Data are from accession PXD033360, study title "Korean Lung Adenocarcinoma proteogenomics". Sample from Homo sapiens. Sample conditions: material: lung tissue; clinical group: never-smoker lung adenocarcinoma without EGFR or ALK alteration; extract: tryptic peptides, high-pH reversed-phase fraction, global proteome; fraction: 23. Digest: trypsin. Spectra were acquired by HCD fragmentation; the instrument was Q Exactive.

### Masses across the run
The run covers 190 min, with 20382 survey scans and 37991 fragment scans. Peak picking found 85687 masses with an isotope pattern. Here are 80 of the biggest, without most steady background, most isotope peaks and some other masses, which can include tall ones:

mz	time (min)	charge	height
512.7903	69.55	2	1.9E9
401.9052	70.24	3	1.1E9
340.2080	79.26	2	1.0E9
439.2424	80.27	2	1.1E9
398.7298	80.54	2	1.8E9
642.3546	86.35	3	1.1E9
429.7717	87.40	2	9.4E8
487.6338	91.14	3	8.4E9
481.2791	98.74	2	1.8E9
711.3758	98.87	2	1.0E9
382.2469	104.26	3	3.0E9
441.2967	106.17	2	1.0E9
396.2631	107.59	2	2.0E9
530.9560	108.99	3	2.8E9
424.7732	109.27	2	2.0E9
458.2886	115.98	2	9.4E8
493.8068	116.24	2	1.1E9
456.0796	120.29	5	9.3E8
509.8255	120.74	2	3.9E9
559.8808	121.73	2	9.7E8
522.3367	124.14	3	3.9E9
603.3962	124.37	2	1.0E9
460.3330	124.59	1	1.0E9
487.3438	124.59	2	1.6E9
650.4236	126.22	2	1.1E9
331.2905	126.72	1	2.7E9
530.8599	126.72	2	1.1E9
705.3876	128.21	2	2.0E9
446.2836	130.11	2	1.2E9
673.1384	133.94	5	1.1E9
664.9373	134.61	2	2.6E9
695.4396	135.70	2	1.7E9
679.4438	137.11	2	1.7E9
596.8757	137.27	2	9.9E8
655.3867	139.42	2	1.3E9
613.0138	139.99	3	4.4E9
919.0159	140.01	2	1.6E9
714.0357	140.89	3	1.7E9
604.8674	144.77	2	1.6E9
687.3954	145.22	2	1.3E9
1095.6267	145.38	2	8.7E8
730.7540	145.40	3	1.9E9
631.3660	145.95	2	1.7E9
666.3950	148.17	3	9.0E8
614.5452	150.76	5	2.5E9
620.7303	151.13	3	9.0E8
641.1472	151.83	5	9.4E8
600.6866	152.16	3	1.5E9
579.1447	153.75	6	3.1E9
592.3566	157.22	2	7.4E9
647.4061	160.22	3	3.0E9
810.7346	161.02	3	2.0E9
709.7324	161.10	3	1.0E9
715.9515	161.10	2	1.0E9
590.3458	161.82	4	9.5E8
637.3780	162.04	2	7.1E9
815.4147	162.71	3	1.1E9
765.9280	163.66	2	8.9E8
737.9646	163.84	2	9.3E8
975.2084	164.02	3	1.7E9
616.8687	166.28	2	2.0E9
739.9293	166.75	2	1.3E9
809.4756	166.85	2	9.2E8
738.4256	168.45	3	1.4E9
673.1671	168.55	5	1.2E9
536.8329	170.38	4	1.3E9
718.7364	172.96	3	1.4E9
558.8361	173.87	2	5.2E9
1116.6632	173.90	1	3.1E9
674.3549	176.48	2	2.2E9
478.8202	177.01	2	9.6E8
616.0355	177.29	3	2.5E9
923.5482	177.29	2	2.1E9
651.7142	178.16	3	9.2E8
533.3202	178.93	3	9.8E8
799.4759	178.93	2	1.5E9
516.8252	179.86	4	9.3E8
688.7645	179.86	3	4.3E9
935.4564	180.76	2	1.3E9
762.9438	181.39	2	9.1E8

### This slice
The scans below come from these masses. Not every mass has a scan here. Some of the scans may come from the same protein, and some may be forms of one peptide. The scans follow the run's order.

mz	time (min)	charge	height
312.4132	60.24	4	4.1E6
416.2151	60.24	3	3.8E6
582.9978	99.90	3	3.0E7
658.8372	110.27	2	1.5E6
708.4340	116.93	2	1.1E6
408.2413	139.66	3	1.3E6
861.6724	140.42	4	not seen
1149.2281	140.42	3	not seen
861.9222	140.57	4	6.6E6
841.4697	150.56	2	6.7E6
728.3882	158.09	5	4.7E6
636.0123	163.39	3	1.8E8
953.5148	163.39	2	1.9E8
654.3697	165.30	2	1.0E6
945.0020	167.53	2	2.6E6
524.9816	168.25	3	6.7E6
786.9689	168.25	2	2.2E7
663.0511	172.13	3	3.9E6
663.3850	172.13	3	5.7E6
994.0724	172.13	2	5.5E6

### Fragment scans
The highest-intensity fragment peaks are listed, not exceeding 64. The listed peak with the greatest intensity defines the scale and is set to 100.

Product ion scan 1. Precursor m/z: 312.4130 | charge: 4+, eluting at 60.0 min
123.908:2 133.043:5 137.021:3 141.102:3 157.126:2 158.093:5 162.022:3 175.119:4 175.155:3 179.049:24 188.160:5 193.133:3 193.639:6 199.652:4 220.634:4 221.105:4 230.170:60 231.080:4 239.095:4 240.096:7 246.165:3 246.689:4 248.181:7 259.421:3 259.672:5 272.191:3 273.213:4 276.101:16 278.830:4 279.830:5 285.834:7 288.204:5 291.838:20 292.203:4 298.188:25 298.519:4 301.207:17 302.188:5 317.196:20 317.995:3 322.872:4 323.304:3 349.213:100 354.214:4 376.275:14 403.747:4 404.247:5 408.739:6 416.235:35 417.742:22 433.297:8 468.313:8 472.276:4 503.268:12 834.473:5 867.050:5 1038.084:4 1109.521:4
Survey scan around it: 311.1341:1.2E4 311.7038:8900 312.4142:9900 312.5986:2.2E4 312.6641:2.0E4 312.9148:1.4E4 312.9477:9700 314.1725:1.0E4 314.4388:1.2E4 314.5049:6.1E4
Top candidate: [+229.1629]-RVPDHHPC[+57.0215] (95%)
Annotation: 133.043 = immonium C(cam), 179.049 = y1, 193.639 = b1++, 230.170 = tag ion, 276.101 = y2, 278.830 = b5+++, 349.213 = b4++, 408.739 = b5-H2O++, 417.742 = b5++, 468.313 = b2-NH3, 834.473 = b5

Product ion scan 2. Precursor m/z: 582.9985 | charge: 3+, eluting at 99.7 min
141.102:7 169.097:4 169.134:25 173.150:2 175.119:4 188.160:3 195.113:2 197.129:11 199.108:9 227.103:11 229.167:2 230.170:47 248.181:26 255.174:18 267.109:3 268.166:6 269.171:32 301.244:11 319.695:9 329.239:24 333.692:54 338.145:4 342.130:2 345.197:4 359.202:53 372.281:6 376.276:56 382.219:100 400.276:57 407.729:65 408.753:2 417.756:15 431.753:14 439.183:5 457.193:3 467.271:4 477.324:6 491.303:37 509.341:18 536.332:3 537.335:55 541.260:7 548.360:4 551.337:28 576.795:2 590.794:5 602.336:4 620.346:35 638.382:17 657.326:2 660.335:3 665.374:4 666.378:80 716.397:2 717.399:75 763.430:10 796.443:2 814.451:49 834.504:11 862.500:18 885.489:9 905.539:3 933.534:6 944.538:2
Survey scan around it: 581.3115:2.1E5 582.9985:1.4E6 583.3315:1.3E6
Top candidate: [+229.1629]-VAHEPVAPPEDK[+229.1629] (99%)
Annotation: 141.102 = int. AP-CO, 169.097 = int. AP, 169.134 = int. PV-CO, 195.113 = int. PP, 197.129 = int. PV, 199.108 = int. EP-CO, 227.103 = int. EP, 230.170 = tag ion, 267.109 = int. HE, 268.166 = int. PVA, 269.171 = b3++, 301.244 = a1, 329.239 = b1, 333.692 = b4++, 338.145 = int. AHE, 342.130 = int. PED, 359.202 = y4++, 372.281 = a2, 376.276 = y1, 382.219 = b5++, 400.276 = b2, 407.729 = y5++, 431.753 = b6++, 439.183 = int. PPED, 467.271 = b7++, 491.303 = y2, 509.341 = a3, 537.335 = b3, 602.336 = y3-H2O, 620.346 = y3, 638.382 = a4, 666.378 = b4, 717.399 = y4, 763.430 = b5, 796.443 = y5-H2O, 814.451 = y5, 834.504 = a6, 862.500 = b6, 885.489 = y6, 905.539 = a7, 933.534 = b7

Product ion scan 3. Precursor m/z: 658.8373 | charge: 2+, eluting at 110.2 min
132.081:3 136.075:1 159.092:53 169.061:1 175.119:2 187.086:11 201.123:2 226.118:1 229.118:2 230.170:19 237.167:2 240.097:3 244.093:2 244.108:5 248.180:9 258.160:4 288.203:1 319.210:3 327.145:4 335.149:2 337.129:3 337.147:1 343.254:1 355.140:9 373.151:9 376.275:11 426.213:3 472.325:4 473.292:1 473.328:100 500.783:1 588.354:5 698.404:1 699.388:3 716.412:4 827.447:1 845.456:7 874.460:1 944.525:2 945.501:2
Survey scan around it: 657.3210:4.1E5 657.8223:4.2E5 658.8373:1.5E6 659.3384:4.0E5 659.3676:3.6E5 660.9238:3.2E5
Top candidate: EGWVEQDPK[+229.1629] (99%)
Annotation: 159.092 = immonium W, 169.061 = b2-H2O, 201.123 = int. VE-CO, 229.118 = int. VE, 230.170 = tag ion, 244.093 = int. QD, 244.108 = int. GW, 355.140 = b3-H2O, 373.151 = b3, 376.275 = y1, 473.328 = y2, 588.354 = y3, 698.404 = y4-H2O, 699.388 = y4-NH3, 716.412 = y4, 827.447 = y5-H2O, 845.456 = y5, 944.525 = y6

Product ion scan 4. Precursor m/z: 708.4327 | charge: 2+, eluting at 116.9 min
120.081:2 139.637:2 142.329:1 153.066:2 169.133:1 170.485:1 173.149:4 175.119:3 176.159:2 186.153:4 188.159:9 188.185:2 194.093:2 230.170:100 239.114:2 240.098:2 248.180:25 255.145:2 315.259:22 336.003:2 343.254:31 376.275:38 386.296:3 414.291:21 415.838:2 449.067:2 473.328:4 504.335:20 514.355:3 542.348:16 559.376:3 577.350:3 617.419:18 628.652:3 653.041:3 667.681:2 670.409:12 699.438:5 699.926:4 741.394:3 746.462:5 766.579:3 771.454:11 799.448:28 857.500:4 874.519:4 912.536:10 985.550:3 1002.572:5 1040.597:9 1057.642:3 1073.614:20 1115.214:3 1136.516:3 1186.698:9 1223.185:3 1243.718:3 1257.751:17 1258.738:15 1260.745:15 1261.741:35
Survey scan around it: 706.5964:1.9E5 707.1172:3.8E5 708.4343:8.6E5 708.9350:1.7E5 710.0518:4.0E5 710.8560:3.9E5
Top candidate: [+229.1629]-LAQQELQK[+229.1629] (99%)
Annotation: 230.170 = tag ion, 315.259 = a1, 343.254 = b1, 376.275 = y1, 386.296 = a2, 414.291 = b2, 504.335 = y2, 514.355 = a3, 542.348 = b3, 617.419 = y3, 670.409 = b4, 699.926 = parent-NH3++, 746.462 = y4, 771.454 = a5, 799.448 = b5, 857.500 = y5-NH3, 874.519 = y5, 912.536 = b6, 985.550 = y6-NH3, 1002.572 = y6, 1040.597 = b7, 1073.614 = y7

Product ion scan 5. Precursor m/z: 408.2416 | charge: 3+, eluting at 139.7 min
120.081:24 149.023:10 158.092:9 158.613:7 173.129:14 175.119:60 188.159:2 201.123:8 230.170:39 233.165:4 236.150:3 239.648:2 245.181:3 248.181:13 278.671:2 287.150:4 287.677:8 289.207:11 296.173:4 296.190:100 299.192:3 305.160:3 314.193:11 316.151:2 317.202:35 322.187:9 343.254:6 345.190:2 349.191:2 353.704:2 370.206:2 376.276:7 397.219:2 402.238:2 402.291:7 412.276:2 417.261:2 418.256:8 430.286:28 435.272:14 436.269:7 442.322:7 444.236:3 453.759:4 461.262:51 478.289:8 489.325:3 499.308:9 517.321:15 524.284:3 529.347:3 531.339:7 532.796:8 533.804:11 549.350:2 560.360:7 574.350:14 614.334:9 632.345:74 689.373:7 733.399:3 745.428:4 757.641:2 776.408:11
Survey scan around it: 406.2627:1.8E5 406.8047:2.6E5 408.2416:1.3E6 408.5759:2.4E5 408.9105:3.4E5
Top candidate: [+229.1629]-SLSDLFRR (99%)
Annotation: 120.081 = immonium F, 158.092 = y1-NH3, 173.129 = int. LS-CO, 175.119 = y1, 201.123 = int. LS, 230.170 = tag ion, 239.648 = y3++, 287.677 = y4-NH3++, 289.207 = a1, 296.190 = y4++, 314.193 = y2-NH3, 316.151 = int. LSD, 317.202 = b1, 345.190 = y5-NH3++, 353.704 = y5++, 397.219 = y6++, 402.238 = parent-H2O+++, 402.291 = a2, 412.276 = b2-H2O, 417.261 = int. LFR, 430.286 = b2, 453.759 = y7++, 461.262 = y3-NH3, 478.289 = y3, 489.325 = a3, 499.308 = b3-H2O, 517.321 = b3, 574.350 = y4-NH3, 614.334 = b4-H2O, 632.345 = b4, 689.373 = y5-NH3, 745.428 = b5, 776.408 = y6-NH3

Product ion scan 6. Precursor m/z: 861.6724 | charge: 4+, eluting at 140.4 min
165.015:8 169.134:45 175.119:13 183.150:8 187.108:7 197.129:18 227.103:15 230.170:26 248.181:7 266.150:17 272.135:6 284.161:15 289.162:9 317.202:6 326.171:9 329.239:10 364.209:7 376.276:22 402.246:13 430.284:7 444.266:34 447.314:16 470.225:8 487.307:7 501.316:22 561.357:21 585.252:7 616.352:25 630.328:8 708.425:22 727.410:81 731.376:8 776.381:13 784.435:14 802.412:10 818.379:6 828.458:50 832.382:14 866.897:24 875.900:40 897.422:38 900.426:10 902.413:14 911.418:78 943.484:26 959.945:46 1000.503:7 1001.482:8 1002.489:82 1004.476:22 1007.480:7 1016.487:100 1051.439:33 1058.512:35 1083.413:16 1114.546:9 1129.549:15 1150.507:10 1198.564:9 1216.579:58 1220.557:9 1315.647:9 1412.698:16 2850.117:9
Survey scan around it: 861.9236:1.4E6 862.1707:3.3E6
Top candidate: [+229.1629]-VDGETASDSESRAESAPLPVSADDTPEVLNR (99%)
Annotation: 169.134 = int. PV-CO, 175.119 = y1, 187.108 = int. VS, 197.129 = int. PV, 227.103 = int. PE, 230.170 = tag ion, 266.150 = int. PVS-H2O, 272.135 = y2-NH3, 284.161 = int. PVS, 289.162 = y2, 326.171 = int. PEV, 329.239 = b1, 364.209 = y6++, 402.246 = y3, 444.266 = b2, 470.225 = int. PVSAD, 501.316 = y4, 585.252 = int. PVSADD, 630.328 = b4, 727.410 = y6, 731.376 = b5, 802.412 = b6, 828.458 = y7, 832.382 = b14++, 866.897 = b15-H2O++, 875.900 = b15++, 902.413 = b16-H2O++, 911.418 = b16++, 943.484 = y8, 959.945 = b17++, 1004.476 = b8, 1007.480 = b18-H2O++, 1016.487 = b18++, 1058.512 = y9, 1114.546 = b20++, 1129.549 = y10, 1198.564 = y11-H2O, 1216.579 = y11, 1220.557 = b10, 1315.647 = y12, 1412.698 = y13

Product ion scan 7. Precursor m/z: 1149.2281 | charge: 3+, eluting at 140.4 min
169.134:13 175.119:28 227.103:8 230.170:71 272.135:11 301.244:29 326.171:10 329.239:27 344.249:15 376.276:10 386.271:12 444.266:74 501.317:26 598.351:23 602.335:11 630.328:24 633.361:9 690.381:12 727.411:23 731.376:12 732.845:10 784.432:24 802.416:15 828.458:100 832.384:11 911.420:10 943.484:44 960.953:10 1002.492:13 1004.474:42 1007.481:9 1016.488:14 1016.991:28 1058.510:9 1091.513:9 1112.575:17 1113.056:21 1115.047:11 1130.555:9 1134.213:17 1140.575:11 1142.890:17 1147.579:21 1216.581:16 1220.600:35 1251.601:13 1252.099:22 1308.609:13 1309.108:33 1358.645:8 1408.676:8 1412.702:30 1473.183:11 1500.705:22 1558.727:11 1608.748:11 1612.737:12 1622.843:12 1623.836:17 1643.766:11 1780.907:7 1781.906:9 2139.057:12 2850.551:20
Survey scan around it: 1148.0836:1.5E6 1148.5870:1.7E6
Top candidate: [+229.1629]-VDGETASDSESRAESAPLPVSADDTPEVLNR selected as M+2 (99%)
Annotation: 175.119 = y1, 227.103 = int. PE, 230.170 = tag ion, 272.135 = y2-NH3, 301.244 = a1, 326.171 = int. PEV, 329.239 = b1, 444.266 = b2, 501.317 = y4, 602.335 = a4, 630.328 = b4, 727.411 = y6, 731.376 = b5, 802.416 = b6, 828.458 = y7, 832.384 = b14++, 911.420 = b16++, 943.484 = y8, 1004.474 = b8, 1007.481 = b18-H2O++, 1016.488 = b18++, 1016.991 = b18++ iso1, 1058.510 = y9, 1091.513 = b9, 1142.890 = parent-NH3+++, 1216.581 = y11, 1220.600 = y23++, 1308.609 = b24++, 1309.108 = b24++ iso1, 1412.702 = y13, 1500.705 = y29++, 1622.843 = y15, 1623.836 = y15 iso1, 1780.907 = y17, 1781.906 = y17 iso1

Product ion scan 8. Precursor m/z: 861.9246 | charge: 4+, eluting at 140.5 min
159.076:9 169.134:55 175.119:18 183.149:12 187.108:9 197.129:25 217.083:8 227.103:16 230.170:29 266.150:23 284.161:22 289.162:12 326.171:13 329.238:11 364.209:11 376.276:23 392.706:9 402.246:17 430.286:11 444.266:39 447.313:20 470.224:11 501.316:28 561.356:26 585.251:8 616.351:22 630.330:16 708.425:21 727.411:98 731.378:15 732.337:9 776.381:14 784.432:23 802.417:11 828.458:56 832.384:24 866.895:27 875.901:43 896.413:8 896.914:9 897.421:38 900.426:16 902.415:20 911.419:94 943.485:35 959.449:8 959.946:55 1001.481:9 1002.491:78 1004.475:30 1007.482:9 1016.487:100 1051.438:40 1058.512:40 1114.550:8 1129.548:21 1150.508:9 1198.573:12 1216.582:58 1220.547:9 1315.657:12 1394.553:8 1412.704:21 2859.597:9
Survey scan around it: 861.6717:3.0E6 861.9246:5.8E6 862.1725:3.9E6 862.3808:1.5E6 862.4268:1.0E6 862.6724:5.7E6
Top candidate: [+229.1629]-VDGETASDSESRAESAPLPVSADDTPEVLNR selected as M+1 (99%)
Annotation: 159.076 = int. AS, 169.134 = int. PV-CO, 175.119 = y1, 187.108 = int. VS, 197.129 = int. PV, 217.083 = int. SE, 227.103 = int. PE, 230.170 = tag ion, 266.150 = int. PVS-H2O, 284.161 = int. PVS, 289.162 = y2, 326.171 = int. PEV, 329.238 = b1, 364.209 = y6++, 402.246 = y3, 444.266 = b2, 470.224 = int. PVSAD, 501.316 = y4, 585.251 = int. PVSADD, 630.330 = b4, 727.411 = y6, 731.378 = b5, 802.417 = b6, 828.458 = y7, 832.384 = b14++, 866.895 = b15-H2O++, 875.901 = b15++, 902.415 = b16-H2O++, 911.419 = b16++, 943.485 = y8, 959.946 = b17++, 1004.475 = b8, 1007.482 = b18-H2O++, 1016.487 = b18++, 1058.512 = y9, 1114.550 = b20++, 1129.548 = y10, 1198.573 = y11-H2O, 1216.582 = y11, 1220.547 = b10, 1315.657 = y12, 1412.704 = y13

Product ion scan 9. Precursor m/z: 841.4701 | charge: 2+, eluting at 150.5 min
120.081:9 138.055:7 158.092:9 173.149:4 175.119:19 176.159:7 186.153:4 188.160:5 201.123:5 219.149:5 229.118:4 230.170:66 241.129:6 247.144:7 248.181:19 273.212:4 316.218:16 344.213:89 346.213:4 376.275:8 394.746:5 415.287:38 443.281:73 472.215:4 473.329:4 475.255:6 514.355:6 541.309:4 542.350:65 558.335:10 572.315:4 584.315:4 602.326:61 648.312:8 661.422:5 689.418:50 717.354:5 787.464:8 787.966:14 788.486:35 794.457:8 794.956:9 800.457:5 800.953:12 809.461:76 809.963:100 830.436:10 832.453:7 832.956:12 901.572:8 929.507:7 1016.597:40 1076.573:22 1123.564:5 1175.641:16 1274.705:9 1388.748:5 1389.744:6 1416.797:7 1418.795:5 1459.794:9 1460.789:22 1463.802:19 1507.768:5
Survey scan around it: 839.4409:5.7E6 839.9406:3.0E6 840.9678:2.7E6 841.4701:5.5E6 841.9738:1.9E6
Top candidate: [+229.1629]-NVVFVIDISGSM[+15.9949]R (90%)
Annotation: 120.081 = immonium F, 158.092 = y1-NH3, 175.119 = y1, 201.123 = int. IS, 219.149 = int. VF-CO, 229.118 = int. ID, 230.170 = tag ion, 247.144 = int. VF, 316.218 = a1, 344.213 = b1, 346.213 = int. VVF, 415.287 = a2, 443.281 = b2, 475.255 = int. FVID, 514.355 = a3, 542.350 = b3, 602.326 = y6-CH4SO, 648.312 = y6-H2O, 661.422 = a4, 689.418 = b4, 717.354 = y7-CH4SO, 788.486 = b5, 809.461 = parent-CH4SO++, 809.963 = parent-CH4SO++ iso1, 830.436 = y8-CH4SO, 832.453 = parent-H2O++, 832.956 = parent-H2O++ iso1, 901.572 = b6, 929.507 = y9-CH4SO, 1016.597 = b7, 1076.573 = y10-CH4SO, 1175.641 = y11-CH4SO, 1274.705 = y12-CH4SO

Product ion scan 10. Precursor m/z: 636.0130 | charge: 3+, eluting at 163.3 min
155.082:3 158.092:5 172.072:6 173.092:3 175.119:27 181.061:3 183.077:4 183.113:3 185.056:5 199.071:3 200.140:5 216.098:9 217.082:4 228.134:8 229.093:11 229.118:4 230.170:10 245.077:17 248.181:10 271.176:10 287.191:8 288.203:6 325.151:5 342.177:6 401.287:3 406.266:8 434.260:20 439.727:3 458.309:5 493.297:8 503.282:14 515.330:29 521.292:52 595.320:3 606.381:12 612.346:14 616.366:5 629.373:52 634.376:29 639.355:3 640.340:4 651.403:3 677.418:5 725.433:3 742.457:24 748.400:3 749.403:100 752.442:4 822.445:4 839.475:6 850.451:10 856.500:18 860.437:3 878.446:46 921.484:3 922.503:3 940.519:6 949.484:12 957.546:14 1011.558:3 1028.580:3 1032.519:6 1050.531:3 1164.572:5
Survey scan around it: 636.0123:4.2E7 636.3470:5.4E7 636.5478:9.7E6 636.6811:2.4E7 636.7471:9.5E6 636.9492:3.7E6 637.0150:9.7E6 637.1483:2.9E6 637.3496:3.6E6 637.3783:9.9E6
Top candidate: [+229.1629]-GFSLDEATNLNGGLLR (99%)
Annotation: 155.082 = int. AT-H2O, 158.092 = y1-NH3, 172.072 = int. NG, 173.092 = int. AT, 175.119 = y1, 200.140 = int. NL-CO, 216.098 = int. TN, 217.082 = int. DE-CO, 228.134 = int. NL, 229.093 = int. NGG, 229.118 = int. LD, 230.170 = tag ion, 245.077 = int. DE, 271.176 = y2-NH3, 287.191 = b1, 288.203 = y2, 342.177 = int. NLN, 401.287 = y3, 406.266 = a2, 434.260 = b2, 458.309 = y4, 493.297 = a3, 503.282 = b3-H2O, 515.330 = y5, 521.292 = b3, 606.381 = a4, 612.346 = y6-NH3, 616.366 = b4-H2O, 629.373 = y6, 634.376 = b4, 725.433 = y7-NH3, 742.457 = y7, 749.403 = b5, 839.475 = y8-NH3, 850.451 = a6, 856.500 = y8, 860.437 = b6-H2O, 878.446 = b6, 921.484 = a7, 940.519 = y9-NH3, 949.484 = b7, 957.546 = y9, 1011.558 = y10-NH3, 1028.580 = y10, 1032.519 = b8-H2O, 1050.531 = b8, 1164.572 = b9

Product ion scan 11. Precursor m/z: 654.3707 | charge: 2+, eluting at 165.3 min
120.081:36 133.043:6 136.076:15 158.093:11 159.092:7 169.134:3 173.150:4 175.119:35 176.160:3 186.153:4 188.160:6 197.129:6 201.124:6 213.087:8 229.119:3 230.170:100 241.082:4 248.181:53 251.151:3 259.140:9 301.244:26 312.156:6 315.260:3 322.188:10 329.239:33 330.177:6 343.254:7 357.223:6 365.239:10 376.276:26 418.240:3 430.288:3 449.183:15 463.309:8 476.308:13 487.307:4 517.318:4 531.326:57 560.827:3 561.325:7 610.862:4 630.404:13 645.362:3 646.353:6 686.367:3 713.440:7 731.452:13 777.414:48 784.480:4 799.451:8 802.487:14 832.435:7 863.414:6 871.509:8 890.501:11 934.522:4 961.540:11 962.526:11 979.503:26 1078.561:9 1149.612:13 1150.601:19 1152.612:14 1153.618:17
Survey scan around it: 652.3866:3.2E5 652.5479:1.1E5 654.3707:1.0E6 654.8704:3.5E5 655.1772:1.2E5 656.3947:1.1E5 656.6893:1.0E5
Top candidate: [+229.1629]-VFWDLAATR (99%)
Annotation: 120.081 = immonium F, 158.093 = y1-NH3, 159.092 = immonium W, 175.119 = y1, 201.124 = int. DL-CO, 229.119 = int. DL, 230.170 = tag ion, 259.140 = y2-NH3, 301.244 = a1, 329.239 = b1, 330.177 = y3-NH3, 418.240 = y4, 449.183 = int. FWD, 476.308 = b2, 531.326 = y5, 645.362 = parent-H2O++, 646.353 = y6, 777.414 = b4, 832.435 = y7, 890.501 = b5, 961.540 = b6, 979.503 = y8

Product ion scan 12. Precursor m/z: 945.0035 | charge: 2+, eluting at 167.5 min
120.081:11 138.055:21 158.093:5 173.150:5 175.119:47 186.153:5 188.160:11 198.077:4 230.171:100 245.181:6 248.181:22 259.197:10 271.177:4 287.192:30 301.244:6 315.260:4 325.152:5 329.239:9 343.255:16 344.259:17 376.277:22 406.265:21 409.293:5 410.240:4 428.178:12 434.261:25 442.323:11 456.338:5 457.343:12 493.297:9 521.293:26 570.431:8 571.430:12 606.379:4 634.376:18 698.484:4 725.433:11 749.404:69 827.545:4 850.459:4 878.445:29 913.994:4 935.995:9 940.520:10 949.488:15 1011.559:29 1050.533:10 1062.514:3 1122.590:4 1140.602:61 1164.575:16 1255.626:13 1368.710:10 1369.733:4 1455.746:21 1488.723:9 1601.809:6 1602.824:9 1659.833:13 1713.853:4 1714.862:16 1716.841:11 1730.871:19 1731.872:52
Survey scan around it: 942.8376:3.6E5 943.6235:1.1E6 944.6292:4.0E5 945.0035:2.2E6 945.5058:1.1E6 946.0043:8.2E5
Relative to scan 10, this peptide measures about 17.02 Da lighter. Shared peaks include that scan's b3, b4, b5, b6, b7, b8, b9 and y1. Moved by the same mass: that scan's y7 to 725.433, y9 to 940.520, y10 to 1011.559.
Top candidate: [+229.1629]-GFSLDEATNLN[-17.0265]GGLLR (70%)
Annotation: 120.081 = immonium F, 158.093 = y1-NH3, 175.119 = y1, 230.171 = tag ion, 259.197 = a1, 271.177 = y2-NH3, 287.192 = b1, 325.152 = int. NLN[-17.0265], 406.265 = a2, 434.261 = b2, 493.297 = a3, 521.293 = b3, 606.379 = a4, 634.376 = b4, 725.433 = y7, 749.404 = b5, 878.445 = b6, 935.995 = parent-H2O++, 940.520 = y9, 949.488 = b7, 1011.559 = y10, 1050.533 = b8, 1122.590 = y11-H2O, 1140.602 = y11, 1164.575 = b9, 1255.626 = y12, 1368.710 = y13, 1455.746 = y14, 1488.723 = b13, 1601.809 = b14, 1602.824 = y15

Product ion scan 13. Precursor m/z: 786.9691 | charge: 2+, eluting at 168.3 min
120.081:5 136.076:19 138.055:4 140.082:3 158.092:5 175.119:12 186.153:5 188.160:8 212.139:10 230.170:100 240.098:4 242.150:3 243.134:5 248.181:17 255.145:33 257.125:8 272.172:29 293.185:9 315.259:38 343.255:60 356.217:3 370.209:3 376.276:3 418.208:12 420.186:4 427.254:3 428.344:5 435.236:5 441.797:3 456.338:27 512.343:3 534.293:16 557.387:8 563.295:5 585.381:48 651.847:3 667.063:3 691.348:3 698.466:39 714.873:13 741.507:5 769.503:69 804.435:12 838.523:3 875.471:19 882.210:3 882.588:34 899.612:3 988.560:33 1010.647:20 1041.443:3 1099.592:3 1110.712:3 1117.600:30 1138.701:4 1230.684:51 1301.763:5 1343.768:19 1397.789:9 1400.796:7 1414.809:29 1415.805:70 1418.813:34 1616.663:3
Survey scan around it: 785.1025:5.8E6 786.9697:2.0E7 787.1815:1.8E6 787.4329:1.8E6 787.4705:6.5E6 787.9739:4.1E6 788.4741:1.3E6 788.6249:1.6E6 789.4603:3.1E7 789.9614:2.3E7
Top candidate: [+229.1629]-LLELALQQYPR (99%)
Annotation: 136.076 = immonium Y, 158.092 = y1-NH3, 175.119 = y1, 230.170 = tag ion, 242.150 = int. LQ, 243.134 = int. LE, 255.145 = y2-NH3, 257.125 = int. QQ, 272.172 = y2, 315.259 = a1, 343.255 = b1, 356.217 = int. LEL, 370.209 = int. LQQ, 418.208 = y3-NH3, 420.186 = int. QQY, 427.254 = int. LELA, 428.344 = a2, 435.236 = y3, 456.338 = b2, 557.387 = a3, 563.295 = y4, 585.381 = b3, 691.348 = y5, 698.466 = b4, 741.507 = a5, 769.503 = b5, 804.435 = y6, 875.471 = y7, 882.588 = b6, 988.560 = y8, 1010.647 = b7, 1099.592 = y9-H2O, 1110.712 = a8, 1117.600 = y9, 1138.701 = b8, 1230.684 = y10, 1301.763 = b9

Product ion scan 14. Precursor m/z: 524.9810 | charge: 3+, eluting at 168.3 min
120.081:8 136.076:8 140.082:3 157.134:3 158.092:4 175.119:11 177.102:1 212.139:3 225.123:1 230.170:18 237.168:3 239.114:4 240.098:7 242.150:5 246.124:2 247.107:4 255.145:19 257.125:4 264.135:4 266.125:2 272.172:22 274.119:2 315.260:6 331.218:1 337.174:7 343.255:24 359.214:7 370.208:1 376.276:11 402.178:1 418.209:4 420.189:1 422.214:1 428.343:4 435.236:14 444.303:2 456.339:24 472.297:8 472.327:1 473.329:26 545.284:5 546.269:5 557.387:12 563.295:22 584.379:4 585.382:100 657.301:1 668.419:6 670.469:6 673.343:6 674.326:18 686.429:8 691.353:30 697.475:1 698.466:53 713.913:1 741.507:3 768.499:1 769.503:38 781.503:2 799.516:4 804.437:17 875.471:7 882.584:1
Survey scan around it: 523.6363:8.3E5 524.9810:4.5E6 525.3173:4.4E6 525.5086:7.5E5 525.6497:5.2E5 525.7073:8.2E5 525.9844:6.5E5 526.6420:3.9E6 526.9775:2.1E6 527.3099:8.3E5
Same neutral mass as scan 13, in a different charge state and at about the same time. Recurring here: scan 13's b6, y1, y2, y3, y4, y5, y6 and y7.
Top candidate: [+229.1629]-LLELALQQYPR (99%)
Annotation: 136.076 = immonium Y, 158.092 = y1-NH3, 175.119 = y1, 230.170 = tag ion, 242.150 = int. LQ, 255.145 = y2-NH3, 257.125 = int. QQ, 272.172 = y2, 315.260 = a1, 343.255 = b1, 370.208 = int. LQQ, 418.209 = y3-NH3, 420.189 = int. QQY, 428.343 = a2, 435.236 = y3, 456.339 = b2, 545.284 = y4-H2O, 546.269 = y4-NH3, 557.387 = a3, 563.295 = y4, 585.382 = b3, 670.469 = a4, 674.326 = y5-NH3, 691.353 = y5, 698.466 = b4, 741.507 = a5, 769.503 = b5, 804.437 = y6, 875.471 = y7, 882.584 = b6

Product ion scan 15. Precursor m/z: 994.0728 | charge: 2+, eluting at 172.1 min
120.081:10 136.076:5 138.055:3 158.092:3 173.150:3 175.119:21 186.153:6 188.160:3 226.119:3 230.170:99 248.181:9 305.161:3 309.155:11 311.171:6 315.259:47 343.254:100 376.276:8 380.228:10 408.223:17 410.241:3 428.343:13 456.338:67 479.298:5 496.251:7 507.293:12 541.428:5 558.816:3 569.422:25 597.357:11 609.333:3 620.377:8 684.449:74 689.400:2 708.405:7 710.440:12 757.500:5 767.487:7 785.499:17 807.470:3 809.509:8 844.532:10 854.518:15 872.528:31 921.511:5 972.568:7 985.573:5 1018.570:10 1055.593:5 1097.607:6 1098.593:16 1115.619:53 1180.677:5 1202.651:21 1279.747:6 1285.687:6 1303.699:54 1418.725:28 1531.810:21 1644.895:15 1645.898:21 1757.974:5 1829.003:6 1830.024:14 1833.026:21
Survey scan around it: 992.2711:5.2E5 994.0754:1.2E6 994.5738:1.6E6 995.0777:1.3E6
Top candidate: [+229.1629]-LLLDTSPPGGVVLSSFR (99%)
Annotation: 120.081 = immonium F, 158.092 = y1-NH3, 175.119 = y1, 230.170 = tag ion, 305.161 = y2-NH3, 309.155 = int. PPGG, 311.171 = int. PGGV, 315.259 = a1, 343.254 = b1, 408.223 = int. PPGGV, 410.241 = int. PGGVV, 428.343 = a2, 456.338 = b2, 496.251 = y4, 507.293 = int. PPGGVV, 541.428 = a3, 569.422 = b3, 609.333 = y5, 684.449 = b4, 708.405 = y6, 757.500 = a5, 767.487 = b5-H2O, 785.499 = b5, 807.470 = y7, 844.532 = a6, 854.518 = b6-H2O, 872.528 = b6, 921.511 = y9, 1018.570 = y10, 1097.607 = y11-H2O, 1098.593 = y11-NH3, 1115.619 = y11, 1180.677 = b10, 1202.651 = y12, 1279.747 = b11, 1285.687 = y13-H2O, 1303.699 = y13, 1418.725 = y14, 1531.810 = y15, 1644.895 = y16, 1645.898 = y16 iso1

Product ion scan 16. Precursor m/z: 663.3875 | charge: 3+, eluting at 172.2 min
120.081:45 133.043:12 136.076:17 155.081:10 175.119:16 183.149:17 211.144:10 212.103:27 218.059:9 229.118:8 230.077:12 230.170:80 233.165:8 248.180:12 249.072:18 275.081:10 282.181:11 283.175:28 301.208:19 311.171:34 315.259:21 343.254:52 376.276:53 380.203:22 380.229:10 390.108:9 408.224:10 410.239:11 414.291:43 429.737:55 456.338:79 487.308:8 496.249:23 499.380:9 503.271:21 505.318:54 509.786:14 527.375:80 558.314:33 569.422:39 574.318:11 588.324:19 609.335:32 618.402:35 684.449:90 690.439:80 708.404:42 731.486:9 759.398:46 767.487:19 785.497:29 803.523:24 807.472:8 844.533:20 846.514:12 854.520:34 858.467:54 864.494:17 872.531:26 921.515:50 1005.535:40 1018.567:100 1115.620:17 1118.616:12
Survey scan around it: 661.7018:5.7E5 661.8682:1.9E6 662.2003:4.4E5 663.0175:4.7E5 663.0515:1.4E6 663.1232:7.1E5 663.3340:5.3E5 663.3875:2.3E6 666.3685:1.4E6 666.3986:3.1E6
Top candidate: [+229.1629]-LLLDTSPPGGVVLSSFR selected as M+1 (99%)
Annotation: 120.081 = immonium F, 155.081 = int. PG, 175.119 = y1, 212.103 = int. PGG, 229.118 = int. LD, 230.170 = tag ion, 311.171 = int. PGGV, 315.259 = a1, 343.254 = b1, 408.224 = int. PPGGV, 410.239 = int. PGGVV, 456.338 = b2, 496.249 = y4, 509.786 = y10++, 558.314 = y11++, 569.422 = b3, 609.335 = y5, 684.449 = b4, 708.404 = y6, 767.487 = b5-H2O, 785.497 = b5, 807.472 = y7, 844.533 = a6, 854.520 = b6-H2O, 864.494 = y8, 872.531 = b6, 921.515 = y9, 1018.567 = y10, 1115.620 = y11

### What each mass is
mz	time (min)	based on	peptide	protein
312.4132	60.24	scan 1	[+229.1629]-RVPDHHPC[+57.0215]	CCT2
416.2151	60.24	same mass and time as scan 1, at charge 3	[+229.1629]-RVPDHHPC[+57.0215]	CCT2
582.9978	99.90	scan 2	[+229.1629]-VAHEPVAPPEDK[+229.1629]	CDS2
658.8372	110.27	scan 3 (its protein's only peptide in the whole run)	EGWVEQDPK[+229.1629]	GK3 (or a close relative) (rests on one peptide)
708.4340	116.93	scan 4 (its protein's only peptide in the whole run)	[+229.1629]-LAQQELQK[+229.1629]	PHF8 (rests on one peptide)
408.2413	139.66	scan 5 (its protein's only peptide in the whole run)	[+229.1629]-SLSDLFRR	TACC1 (rests on one peptide)
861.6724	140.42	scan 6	[+229.1629]-VDGETASDSESRAESAPLPVSADDTPEVLNR	CDS2
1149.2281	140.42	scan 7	[+229.1629]-VDGETASDSESRAESAPLPVSADDTPEVLNR selected as M+2	CDS2
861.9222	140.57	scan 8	[+229.1629]-VDGETASDSESRAESAPLPVSADDTPEVLNR selected as M+1	CDS2
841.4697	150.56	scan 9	[+229.1629]-NVVFVIDISGSM[+15.9949]R	ITIH1
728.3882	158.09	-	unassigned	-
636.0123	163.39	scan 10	[+229.1629]-GFSLDEATNLNGGLLR	ITIH1
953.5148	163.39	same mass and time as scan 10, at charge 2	[+229.1629]-GFSLDEATNLNGGLLR	ITIH1
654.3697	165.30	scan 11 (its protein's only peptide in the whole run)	[+229.1629]-VFWDLAATR	CLN8 (rests on one peptide)
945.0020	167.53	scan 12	[+229.1629]-GFSLDEATNLN[-17.0265]GGLLR (uncertain)	ITIH1, if the peptide is right
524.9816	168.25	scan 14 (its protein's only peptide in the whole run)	[+229.1629]-LLELALQQYPR	DNAJC1 (rests on one peptide)
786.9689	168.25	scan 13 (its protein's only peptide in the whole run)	[+229.1629]-LLELALQQYPR	DNAJC1 (rests on one peptide)
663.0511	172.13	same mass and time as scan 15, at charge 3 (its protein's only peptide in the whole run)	[+229.1629]-LLLDTSPPGGVVLSSFR	RGL2 (rests on one peptide)
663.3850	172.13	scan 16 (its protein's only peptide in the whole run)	[+229.1629]-LLLDTSPPGGVVLSSFR selected as M+1	RGL2 (rests on one peptide)
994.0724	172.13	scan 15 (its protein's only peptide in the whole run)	[+229.1629]-LLLDTSPPGGVVLSSFR	RGL2 (rests on one peptide)

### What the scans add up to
- Scans 2, 6, 7 and 8: 2 peptides of Phosphatidate cytidylyltransferase 2 (CDS2, O95674). These scans cover residues 8-19 and 27-57 of its 445 residues.
- Scans 9 and 10: 2 peptides of Inter-alpha-trypsin inhibitor heavy chain H1 (ITIH1, P19827). These scans cover residues 292-304 and 361-376 of its 911 residues. Scan 12 may belong here too.